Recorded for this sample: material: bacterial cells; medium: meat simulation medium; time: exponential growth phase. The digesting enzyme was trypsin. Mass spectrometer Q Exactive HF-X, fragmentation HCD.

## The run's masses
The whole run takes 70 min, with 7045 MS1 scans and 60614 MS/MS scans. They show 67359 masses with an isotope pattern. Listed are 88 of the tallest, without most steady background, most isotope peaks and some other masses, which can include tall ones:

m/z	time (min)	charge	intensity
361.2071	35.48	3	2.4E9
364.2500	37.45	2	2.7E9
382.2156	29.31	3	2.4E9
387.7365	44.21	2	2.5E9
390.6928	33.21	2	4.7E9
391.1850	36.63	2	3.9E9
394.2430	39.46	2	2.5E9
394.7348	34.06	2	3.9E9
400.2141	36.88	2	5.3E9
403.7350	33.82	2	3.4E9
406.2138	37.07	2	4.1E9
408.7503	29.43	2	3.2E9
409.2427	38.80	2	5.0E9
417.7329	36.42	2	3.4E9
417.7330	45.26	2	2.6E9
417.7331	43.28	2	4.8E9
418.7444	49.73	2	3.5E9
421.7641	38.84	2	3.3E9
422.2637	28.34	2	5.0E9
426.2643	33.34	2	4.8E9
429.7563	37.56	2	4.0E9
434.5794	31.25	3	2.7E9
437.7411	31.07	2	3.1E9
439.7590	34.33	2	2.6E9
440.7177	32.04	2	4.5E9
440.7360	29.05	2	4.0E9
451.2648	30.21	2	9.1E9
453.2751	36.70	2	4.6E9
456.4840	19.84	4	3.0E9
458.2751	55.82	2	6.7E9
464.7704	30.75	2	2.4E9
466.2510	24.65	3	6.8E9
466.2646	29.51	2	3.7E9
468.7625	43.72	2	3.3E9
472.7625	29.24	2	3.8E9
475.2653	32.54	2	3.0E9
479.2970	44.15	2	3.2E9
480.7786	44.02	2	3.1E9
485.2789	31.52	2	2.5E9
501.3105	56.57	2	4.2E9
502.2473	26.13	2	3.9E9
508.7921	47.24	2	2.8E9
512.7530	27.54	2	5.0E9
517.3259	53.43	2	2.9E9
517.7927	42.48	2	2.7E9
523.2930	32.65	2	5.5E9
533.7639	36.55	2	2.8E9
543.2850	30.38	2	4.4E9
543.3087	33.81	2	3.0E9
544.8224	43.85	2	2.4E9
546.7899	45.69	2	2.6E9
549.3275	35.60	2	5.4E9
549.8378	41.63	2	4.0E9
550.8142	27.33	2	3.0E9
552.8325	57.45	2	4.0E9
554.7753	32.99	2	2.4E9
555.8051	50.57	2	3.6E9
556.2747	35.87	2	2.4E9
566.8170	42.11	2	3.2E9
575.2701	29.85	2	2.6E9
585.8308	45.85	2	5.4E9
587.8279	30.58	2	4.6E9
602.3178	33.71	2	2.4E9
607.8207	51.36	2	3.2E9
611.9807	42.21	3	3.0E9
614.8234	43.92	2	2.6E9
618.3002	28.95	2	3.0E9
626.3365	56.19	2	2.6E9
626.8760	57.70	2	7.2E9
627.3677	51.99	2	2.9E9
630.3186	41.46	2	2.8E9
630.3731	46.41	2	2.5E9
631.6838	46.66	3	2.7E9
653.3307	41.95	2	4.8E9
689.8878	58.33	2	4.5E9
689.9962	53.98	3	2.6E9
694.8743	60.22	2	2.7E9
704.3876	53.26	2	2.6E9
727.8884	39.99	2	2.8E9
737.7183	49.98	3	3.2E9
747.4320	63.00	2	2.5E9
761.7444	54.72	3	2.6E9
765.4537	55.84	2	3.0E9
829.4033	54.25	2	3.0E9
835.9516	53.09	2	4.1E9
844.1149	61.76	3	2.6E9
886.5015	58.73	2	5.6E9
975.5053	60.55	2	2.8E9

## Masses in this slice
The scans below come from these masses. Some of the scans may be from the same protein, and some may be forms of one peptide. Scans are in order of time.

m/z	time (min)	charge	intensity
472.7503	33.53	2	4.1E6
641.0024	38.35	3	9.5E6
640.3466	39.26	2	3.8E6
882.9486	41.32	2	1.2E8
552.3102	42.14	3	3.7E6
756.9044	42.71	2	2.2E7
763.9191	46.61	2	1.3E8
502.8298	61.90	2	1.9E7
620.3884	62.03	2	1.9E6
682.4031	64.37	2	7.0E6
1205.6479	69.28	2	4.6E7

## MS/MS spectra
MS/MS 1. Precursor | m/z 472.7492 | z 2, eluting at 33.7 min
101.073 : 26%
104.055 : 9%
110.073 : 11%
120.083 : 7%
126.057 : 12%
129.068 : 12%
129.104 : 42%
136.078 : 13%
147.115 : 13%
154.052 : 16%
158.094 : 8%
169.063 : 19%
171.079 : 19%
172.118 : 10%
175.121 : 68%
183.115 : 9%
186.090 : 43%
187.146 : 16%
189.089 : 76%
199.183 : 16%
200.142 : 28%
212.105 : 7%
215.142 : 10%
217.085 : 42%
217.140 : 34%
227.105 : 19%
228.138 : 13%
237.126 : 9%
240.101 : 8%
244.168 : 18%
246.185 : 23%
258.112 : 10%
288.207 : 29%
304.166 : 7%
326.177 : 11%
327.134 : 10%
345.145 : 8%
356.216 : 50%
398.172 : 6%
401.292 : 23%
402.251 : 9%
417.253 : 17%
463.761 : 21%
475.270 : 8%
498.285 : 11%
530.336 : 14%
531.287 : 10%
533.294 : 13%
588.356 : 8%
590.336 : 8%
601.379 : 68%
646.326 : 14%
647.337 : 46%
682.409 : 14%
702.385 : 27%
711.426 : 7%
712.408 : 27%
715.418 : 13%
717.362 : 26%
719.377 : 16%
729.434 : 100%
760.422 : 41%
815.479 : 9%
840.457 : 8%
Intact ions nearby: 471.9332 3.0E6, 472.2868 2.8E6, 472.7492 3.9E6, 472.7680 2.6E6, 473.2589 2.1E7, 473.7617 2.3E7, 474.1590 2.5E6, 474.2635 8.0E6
Shortlist: {"QVADNIER": "90%"}
Source protein: Lysophospholipase (C122C_1795, A0A9Q3XTM3)
Peak annotations: 101.073: a1; 158.094: y1-NH3; 175.121: y1; 200.142: a2; 228.138: b2; 304.166: y2; 417.253: y3; 646.326: y5; 717.362: y6

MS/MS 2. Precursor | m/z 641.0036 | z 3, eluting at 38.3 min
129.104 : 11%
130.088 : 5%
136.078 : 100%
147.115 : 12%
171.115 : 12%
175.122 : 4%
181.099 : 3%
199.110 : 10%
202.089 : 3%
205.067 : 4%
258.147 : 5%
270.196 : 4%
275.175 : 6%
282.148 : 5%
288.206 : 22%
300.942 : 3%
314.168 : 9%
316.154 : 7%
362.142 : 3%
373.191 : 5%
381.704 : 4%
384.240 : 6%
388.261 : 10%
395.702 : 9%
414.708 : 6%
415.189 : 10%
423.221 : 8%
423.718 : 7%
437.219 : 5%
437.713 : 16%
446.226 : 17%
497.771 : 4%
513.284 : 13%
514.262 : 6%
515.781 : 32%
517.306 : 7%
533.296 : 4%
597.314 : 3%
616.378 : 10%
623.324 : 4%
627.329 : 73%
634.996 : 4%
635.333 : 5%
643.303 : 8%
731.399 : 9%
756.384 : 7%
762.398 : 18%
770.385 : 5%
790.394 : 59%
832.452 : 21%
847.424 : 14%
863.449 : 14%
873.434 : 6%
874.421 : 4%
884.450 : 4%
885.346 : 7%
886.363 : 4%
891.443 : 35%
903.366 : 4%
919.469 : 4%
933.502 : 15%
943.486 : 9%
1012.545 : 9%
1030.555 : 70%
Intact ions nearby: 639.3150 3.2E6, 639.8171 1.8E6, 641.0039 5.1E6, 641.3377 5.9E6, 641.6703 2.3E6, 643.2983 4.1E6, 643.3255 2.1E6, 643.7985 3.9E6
Shortlist: {"RINENYTPTTDVELQK": "99%"}
Source protein: ATP-dependent Clp protease ATP-binding subunit ClpX (clpX, A0A9Q3SZG9)
Peak annotations: 129.104: y1-H2O; 130.088: y1-NH3; 136.078: immonium Y; 147.115: y1; 171.115: int. TP-CO; 181.099: int. TP-H2O; 199.110: int. TP; 258.147: y2-NH3; 270.196: b2; 275.175: y2; 314.168: b5++; 316.154: int. TDV; 384.240: b3; 388.261: y3; 395.702: b6++; 415.189: int. PTTD; 437.219: b7-H2O++; 437.713: b7-NH3++; 446.226: b7++; 513.284: b4; 515.781: y9++; 517.306: y4; 616.378: y5; 627.329: b5; 634.996: parent-H2O+++; 635.333: parent-NH3+++; 643.303: int. PTTDVE; 731.399: y6; 762.398: a6; 790.394: b6; 832.452: y7; 863.449: a7; 873.434: b7-H2O; 874.421: b7-NH3; 891.443: b7; 933.502: y8; 1012.545: y9-H2O; 1030.555: y9

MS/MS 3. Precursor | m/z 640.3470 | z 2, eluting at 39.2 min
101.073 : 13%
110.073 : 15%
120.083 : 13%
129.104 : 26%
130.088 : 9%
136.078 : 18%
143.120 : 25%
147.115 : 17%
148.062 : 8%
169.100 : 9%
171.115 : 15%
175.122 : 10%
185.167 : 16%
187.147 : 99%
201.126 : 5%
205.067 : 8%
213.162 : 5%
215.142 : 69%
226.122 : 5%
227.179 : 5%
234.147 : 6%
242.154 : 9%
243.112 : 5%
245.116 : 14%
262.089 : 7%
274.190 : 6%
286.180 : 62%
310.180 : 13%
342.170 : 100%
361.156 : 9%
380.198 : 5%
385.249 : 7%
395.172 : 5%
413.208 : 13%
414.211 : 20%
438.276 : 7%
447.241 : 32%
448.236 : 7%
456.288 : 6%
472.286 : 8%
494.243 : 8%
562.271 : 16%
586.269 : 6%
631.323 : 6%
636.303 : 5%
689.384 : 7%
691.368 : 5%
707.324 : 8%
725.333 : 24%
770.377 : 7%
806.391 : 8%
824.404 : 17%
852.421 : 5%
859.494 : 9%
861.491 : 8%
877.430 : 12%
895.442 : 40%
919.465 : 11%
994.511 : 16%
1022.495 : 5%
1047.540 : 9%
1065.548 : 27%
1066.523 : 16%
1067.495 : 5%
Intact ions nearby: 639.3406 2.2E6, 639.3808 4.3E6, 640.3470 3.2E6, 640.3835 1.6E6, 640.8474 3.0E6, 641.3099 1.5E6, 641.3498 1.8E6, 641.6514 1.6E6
Shortlist: {"TLAVAVYN(deam)HYK": "99%"}
Source protein: ATP-dependent Clp protease ATP-binding subunit ClpX (clpX, A0A9Q3SZG9)
Peak annotations: 110.073: immonium H; 129.104: y1-H2O; 130.088: y1-NH3; 136.078: immonium Y; 143.120: int. AV-CO; 147.115: y1; 171.115: int. AV; 187.147: a2; 215.142: b2; 242.154: int. AVA; 286.180: b3; 310.180: y2; 385.249: b4; 438.276: b5-H2O; 447.241: y3; 456.288: b5; 562.271: y4; 725.333: y5; 824.404: y6; 895.442: y7; 994.511: y8; 1065.548: y9

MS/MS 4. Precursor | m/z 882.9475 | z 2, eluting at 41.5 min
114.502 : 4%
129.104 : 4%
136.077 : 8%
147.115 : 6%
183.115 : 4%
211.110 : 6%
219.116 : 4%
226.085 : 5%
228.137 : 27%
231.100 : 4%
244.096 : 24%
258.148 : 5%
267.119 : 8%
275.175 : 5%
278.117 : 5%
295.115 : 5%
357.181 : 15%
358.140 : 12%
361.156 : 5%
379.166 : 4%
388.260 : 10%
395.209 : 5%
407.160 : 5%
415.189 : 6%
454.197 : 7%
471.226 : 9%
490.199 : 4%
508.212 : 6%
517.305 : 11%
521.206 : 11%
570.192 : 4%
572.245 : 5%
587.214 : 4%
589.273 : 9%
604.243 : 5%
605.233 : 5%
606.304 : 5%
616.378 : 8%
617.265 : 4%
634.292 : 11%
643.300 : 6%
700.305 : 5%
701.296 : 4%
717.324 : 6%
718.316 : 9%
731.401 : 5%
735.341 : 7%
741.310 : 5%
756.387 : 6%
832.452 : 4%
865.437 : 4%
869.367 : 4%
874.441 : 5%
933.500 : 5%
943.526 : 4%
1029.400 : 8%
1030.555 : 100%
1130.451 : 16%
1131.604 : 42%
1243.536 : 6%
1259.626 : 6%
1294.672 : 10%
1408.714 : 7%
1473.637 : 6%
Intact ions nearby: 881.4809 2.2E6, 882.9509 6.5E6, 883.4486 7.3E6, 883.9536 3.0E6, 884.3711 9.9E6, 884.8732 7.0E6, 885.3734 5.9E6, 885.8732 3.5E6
Relative to scan 2, this peptide measures about 156.11 Da lighter. The peaks in common include scan 2's y2, y3, y4, y5, y6, y7, y8 and y9. Shifted by that mass: that scan's b3 to 228.137 (b2 here), b4 to 357.181 (b3 here), b5 to 471.226 (b4 here), b6 to 634.292 (b5 here), b7 to 735.341 (b6 here).
Shortlist: {"INENYTPTTDVELQK": "99%"}
Source protein: ATP-dependent Clp protease ATP-binding subunit ClpX (clpX, A0A9Q3SZG9)
Peak annotations: 129.104: y1-H2O; 136.077: immonium Y; 147.115: y1; 211.110: b2-NH3; 226.085: int. NE-H2O; 228.137: b2; 244.096: int. NE; 258.148: y2-NH3; 275.175: y2; 278.117: int. NY; 357.181: b3; 358.140: int. NEN; 361.156: int. NYT-H2O; 379.166: int. NYT; 388.260: y3; 407.160: int. ENY; 415.189: int. PTTD; 454.197: b4-NH3; 471.226: b4; 508.212: int. ENYT; 517.305: y4; 521.206: int. NENY; 616.378: y5; 617.265: b5-NH3; 634.292: b5; 643.300: int. PTTDVE; 717.324: b6-H2O; 718.316: b6-NH3; 731.401: y6; 735.341: b6; 832.452: y7; 874.441: parent-NH3++; 933.500: y8; 1030.555: y9; 1131.604: y10; 1294.672: y11; 1408.714: y12

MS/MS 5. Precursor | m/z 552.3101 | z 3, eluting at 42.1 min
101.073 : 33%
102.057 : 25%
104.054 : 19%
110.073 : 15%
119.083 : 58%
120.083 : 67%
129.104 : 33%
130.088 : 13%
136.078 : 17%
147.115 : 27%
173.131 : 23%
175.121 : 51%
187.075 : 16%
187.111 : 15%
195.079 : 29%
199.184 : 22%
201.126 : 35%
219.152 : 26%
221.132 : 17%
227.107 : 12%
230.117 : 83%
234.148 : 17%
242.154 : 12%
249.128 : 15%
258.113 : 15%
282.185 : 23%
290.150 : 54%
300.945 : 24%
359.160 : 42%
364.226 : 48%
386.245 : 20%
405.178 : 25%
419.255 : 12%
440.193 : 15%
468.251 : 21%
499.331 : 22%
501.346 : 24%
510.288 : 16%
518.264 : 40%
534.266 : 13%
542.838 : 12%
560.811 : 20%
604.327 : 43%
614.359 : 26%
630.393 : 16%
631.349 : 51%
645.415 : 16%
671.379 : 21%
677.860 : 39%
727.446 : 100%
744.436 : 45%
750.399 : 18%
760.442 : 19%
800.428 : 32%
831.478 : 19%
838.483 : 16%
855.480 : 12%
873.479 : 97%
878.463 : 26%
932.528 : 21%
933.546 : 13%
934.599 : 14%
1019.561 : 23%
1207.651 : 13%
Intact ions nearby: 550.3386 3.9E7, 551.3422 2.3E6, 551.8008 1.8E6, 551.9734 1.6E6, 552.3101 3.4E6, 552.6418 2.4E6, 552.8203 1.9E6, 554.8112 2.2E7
Shortlist: {"KASVIDGEQPELQLK": "99%"}
Source protein: ATP-dependent Clp protease ATP-binding subunit ClpX (clpX, A0A9Q3SZG9)
Peak annotations: 101.073: immonium Q; 102.057: immonium E; 129.104: y1-H2O; 130.088: y1-NH3; 147.115: y1; 364.226: y6++; 386.245: b4; 419.255: y7-H2O++; 468.251: int. QPEL; 499.331: b5; 501.346: y4; 614.359: b6; 630.393: y5; 671.379: b7; 727.446: y6; 800.428: b8; 838.483: y7-NH3
Probable second peptide in the scan: LSVFSTSTADQTIKR [z=3] - 175.121: y1; 201.126: b2; 645.415: y5; 760.442: y6; 831.478: y7; 932.528: y8; 1019.561: y9; 1207.651: y11

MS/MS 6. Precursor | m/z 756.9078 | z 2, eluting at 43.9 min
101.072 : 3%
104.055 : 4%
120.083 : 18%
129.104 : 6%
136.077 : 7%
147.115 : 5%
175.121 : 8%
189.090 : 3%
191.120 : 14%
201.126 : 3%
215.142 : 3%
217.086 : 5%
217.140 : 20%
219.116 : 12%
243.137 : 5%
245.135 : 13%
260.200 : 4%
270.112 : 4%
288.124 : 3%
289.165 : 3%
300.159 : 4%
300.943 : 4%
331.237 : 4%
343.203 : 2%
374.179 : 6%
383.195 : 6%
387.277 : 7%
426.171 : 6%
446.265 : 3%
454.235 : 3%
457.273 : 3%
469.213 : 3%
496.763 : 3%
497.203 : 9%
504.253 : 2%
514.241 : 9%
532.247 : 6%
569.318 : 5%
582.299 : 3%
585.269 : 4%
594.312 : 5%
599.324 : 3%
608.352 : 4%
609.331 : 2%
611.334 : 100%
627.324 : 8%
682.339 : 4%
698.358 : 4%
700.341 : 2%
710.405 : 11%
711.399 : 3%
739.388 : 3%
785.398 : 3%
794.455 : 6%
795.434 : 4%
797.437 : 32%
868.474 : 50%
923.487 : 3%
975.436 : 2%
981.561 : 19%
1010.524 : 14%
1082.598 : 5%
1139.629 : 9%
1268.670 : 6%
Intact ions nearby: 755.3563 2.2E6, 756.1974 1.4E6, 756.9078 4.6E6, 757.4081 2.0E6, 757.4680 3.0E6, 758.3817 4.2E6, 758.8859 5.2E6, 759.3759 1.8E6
Shortlist: {"MLEGTIASVPPQGGR": "99%"}
Source protein: ATP-dependent Clp protease ATP-binding subunit ClpX (clpX, A0A9Q3SZG9)
Peak annotations: 101.072: immonium Q; 104.055: immonium M; 175.121: y1; 215.142: int. TI; 217.140: a2; 243.137: int. LE; 245.135: b2; 270.112: int. EGT-H2O; 288.124: int. EGT; 289.165: y3; 300.159: int. LEG; 343.203: int. GTIA; 374.179: b3; 504.253: a5; 514.241: b5-H2O; 532.247: b5; 594.312: y6-NH3; 611.334: y6; 627.324: b6-H2O; 698.358: b7-H2O; 710.405: y7; 785.398: b8-H2O; 797.437: y8; 868.474: y9; 981.561: y10; 1139.629: y12; 1268.670: y13

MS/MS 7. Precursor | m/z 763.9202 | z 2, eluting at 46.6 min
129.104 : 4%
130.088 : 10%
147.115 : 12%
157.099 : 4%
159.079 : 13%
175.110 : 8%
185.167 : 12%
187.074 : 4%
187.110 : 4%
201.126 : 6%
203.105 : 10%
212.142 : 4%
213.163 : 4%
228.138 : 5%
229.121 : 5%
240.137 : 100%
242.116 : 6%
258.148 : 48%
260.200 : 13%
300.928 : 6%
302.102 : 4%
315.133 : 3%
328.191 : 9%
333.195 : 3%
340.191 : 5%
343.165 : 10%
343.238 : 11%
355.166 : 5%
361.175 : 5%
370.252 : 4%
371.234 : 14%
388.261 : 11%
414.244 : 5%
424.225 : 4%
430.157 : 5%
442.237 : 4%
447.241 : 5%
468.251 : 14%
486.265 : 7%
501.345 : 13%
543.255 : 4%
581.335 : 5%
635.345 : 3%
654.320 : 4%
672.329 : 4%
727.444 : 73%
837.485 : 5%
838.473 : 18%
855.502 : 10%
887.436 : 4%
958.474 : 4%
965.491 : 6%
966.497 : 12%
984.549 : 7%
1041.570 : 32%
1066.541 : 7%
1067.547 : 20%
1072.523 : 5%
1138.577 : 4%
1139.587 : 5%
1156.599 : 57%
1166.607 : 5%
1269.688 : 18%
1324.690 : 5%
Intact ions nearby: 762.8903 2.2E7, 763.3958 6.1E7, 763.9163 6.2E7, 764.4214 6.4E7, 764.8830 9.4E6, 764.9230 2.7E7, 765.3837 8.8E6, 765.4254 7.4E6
Compared with scan 5, the neutral mass is about 128.08 Da lighter. The peaks in common include that scan's y1, y4 and y6. Shifted by that mass: that scan's b6 to 486.265 (b5 here), b8 to 672.329 (b7 here).
Shortlist: {"ASVIDGEQPELQLK": "99%"}
Source protein: ATP-dependent Clp protease ATP-binding subunit ClpX (clpX, A0A9Q3SZG9)
Peak annotations: 129.104: y1-H2O; 130.088: y1-NH3; 147.115: y1; 159.079: b2; 185.167: int. VI-CO; 187.074: int. GE; 187.110: int. SV; 201.126: int. ID-CO; 213.163: int. VI; 229.121: int. ID; 240.137: b3-H2O; 258.148: b3; 260.200: y2; 302.102: int. DGE; 315.133: int. GEQ; 328.191: int. VID; 340.191: int. PEL; 343.238: a4; 355.166: int. EQP; 370.252: y3-H2O; 371.234: b4; 388.261: y3; 468.251: b5-H2O; 486.265: b5; 501.345: y4; 581.335: int. PELQL; 635.345: y11++; 654.320: b7-H2O; 672.329: b7; 727.444: y6; 838.473: y7-NH3; 855.502: y7; 984.549: y8; 1041.570: y9; 1156.599: y10; 1269.688: y11
Probable second peptide in the scan: TTGTVTGAYNLNWK [z=2] - 203.105: b2; 333.195: y2; 361.175: b4; 447.241: y3; 965.491: y8; 1066.541: y9

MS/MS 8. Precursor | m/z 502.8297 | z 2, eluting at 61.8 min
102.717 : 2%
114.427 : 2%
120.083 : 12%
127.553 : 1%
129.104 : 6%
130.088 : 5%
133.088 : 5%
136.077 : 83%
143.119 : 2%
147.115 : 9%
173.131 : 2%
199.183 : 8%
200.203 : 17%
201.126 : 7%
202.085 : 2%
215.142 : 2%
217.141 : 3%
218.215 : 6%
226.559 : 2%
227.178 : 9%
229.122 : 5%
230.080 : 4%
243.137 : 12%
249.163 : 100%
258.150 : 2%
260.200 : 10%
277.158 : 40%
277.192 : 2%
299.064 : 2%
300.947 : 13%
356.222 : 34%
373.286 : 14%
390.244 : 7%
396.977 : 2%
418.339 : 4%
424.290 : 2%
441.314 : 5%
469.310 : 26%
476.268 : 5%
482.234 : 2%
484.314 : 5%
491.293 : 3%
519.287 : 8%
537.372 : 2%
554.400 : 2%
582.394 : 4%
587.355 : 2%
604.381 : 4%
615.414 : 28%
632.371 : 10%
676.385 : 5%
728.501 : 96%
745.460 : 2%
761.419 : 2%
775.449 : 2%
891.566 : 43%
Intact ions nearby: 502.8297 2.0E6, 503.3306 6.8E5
Shortlist: {"IYLLELIK": "99%"}
Source protein: Lysophospholipase (C122C_1795, A0A9Q3XTM3)
Peak annotations: 129.104: y1-H2O; 130.088: y1-NH3; 136.077: immonium Y; 147.115: y1; 199.183: int. LL-CO; 215.142: int. LE-CO; 227.178: int. LL; 243.137: int. LE; 249.163: a2; 260.200: y2; 277.158: b2; 356.222: int. LLE; 373.286: y3; 390.244: b3; 469.310: int. LLEL; 484.314: y4-H2O; 519.287: int. YLLE; 604.381: a5; 615.414: y5; 632.371: b5; 728.501: y6; 745.460: b6; 891.566: y7

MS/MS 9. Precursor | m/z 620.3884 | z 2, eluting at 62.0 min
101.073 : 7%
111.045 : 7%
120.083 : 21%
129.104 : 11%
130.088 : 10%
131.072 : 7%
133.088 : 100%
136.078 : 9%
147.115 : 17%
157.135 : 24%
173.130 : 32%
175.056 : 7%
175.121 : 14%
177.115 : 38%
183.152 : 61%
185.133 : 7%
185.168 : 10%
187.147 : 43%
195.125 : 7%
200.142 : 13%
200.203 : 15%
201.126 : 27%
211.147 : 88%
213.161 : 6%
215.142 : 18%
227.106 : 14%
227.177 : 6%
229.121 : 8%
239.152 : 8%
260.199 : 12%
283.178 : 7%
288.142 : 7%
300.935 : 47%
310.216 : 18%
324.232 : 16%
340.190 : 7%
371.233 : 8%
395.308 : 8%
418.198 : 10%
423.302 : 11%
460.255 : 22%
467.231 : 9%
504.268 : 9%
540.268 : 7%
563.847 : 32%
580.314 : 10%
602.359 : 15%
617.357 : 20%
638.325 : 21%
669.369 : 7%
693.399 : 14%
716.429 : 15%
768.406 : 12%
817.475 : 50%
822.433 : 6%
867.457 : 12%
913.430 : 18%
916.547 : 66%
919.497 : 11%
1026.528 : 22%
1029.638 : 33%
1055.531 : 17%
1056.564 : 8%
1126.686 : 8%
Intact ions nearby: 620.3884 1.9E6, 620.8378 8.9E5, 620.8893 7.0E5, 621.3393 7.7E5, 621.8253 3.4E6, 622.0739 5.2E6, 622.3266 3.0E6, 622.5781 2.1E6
Shortlist: {"LPIVTVLDELK": "99%"}
Source protein: ATP-dependent Clp protease ATP-binding subunit ClpX (clpX, A0A9Q3SZG9)
Peak annotations: 129.104: y1-H2O; 130.088: y1-NH3; 147.115: y1; 183.152: a2; 211.147: b2; 260.199: y2; 310.216: int. PIV; 324.232: b3; 371.233: y3-H2O; 395.308: a4; 423.302: b4; 504.268: y4; 563.847: y10++; 617.357: y5; 716.429: y6; 817.475: y7; 916.547: y8; 1029.638: y9; 1126.686: y10

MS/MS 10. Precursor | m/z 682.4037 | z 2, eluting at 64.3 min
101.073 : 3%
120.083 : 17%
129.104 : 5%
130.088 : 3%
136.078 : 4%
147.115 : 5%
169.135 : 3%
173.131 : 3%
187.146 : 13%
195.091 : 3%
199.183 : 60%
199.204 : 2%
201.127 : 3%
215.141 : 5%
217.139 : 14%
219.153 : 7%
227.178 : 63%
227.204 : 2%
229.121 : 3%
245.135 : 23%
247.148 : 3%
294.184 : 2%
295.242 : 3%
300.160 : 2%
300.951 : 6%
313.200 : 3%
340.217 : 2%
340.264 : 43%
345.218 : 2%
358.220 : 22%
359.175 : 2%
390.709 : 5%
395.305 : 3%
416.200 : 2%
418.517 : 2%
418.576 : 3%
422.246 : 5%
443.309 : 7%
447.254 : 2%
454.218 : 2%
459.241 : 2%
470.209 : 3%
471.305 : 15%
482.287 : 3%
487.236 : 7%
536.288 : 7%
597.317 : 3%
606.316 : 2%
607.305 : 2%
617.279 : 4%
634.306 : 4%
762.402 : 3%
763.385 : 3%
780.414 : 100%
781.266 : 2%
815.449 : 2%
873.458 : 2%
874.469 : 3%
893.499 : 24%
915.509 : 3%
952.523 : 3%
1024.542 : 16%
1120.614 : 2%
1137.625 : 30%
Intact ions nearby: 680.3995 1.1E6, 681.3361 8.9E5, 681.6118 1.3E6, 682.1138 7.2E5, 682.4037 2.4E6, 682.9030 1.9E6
Shortlist: {"IILMIPFNGAFK": "99%"}
Source protein: Lysophospholipase (C122C_1795, A0A9Q3XTM3)
Peak annotations: 120.083: immonium F; 129.104: y1-H2O; 130.088: y1-NH3; 147.115: y1; 199.183: a2; 217.139: int. LM-CO; 227.178: b2; 245.135: int. LM; 294.184: y2; 340.264: b3; 358.220: int. ILM; 359.175: int. PFN; 390.709: y7++; 416.200: int. PFNG; 422.246: y4; 443.309: a4; 447.254: y8++; 471.305: b4; 487.236: int. PFNGA; 536.288: y5; 634.306: int. PFNGAF; 763.385: y7-NH3; 780.414: y7; 893.499: y8; 1024.542: y9; 1137.625: y10

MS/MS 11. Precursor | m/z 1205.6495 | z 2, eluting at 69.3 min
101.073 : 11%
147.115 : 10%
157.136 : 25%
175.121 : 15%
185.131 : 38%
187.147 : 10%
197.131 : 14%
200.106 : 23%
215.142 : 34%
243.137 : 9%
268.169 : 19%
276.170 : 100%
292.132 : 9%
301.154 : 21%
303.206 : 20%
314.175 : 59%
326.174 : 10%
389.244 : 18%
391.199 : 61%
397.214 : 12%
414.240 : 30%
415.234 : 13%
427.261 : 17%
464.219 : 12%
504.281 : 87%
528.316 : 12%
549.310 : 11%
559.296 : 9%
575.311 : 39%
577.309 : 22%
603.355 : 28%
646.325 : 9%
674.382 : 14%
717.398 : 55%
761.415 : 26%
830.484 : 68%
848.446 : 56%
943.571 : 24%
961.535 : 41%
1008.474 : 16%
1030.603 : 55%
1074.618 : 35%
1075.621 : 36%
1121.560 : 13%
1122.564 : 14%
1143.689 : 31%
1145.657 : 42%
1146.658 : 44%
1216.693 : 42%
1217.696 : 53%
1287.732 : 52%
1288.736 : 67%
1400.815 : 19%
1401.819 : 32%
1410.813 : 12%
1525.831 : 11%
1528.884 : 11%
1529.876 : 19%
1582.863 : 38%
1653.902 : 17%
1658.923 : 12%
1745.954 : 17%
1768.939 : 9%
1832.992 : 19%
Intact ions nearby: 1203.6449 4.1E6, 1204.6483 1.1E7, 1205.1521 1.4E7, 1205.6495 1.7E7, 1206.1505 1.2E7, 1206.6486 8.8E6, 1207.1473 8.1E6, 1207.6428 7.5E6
Shortlist: no confident match

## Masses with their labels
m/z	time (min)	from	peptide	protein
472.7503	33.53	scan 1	QVADNIER	Lysophospholipase (A0A9Q3XTM3)
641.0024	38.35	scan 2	RINENYTPTTDVELQK	clpX
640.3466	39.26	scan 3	TLAVAVYN(deam)HYK	clpX
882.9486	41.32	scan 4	INENYTPTTDVELQK	clpX
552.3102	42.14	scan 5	KASVIDGEQPELQLK	clpX
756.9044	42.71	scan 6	MLEGTIASVPPQGGR	clpX
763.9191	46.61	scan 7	ASVIDGEQPELQLK	clpX
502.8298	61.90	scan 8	IYLLELIK	Lysophospholipase (A0A9Q3XTM3)
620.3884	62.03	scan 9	LPIVTVLDELK	clpX
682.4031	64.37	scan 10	IILMIPFNGAFK	Lysophospholipase (A0A9Q3XTM3)
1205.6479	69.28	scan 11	unknown	-

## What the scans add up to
- Scans 1, 8 and 10: 3 peptides of Lysophospholipase (C122C_1795, A0A9Q3XTM3). These scans cover residues 187-194, 226-233 and 240-251 of its 297 residues.
- Scans 2, 3, 4, 5, 6, 7 and 9: 7 peptides of ATP-dependent Clp protease ATP-binding subunit ClpX (clpX, A0A9Q3SZG9). These scans cover residues 88-114, 216-230, 309-319 and 401-415 of its 418 residues.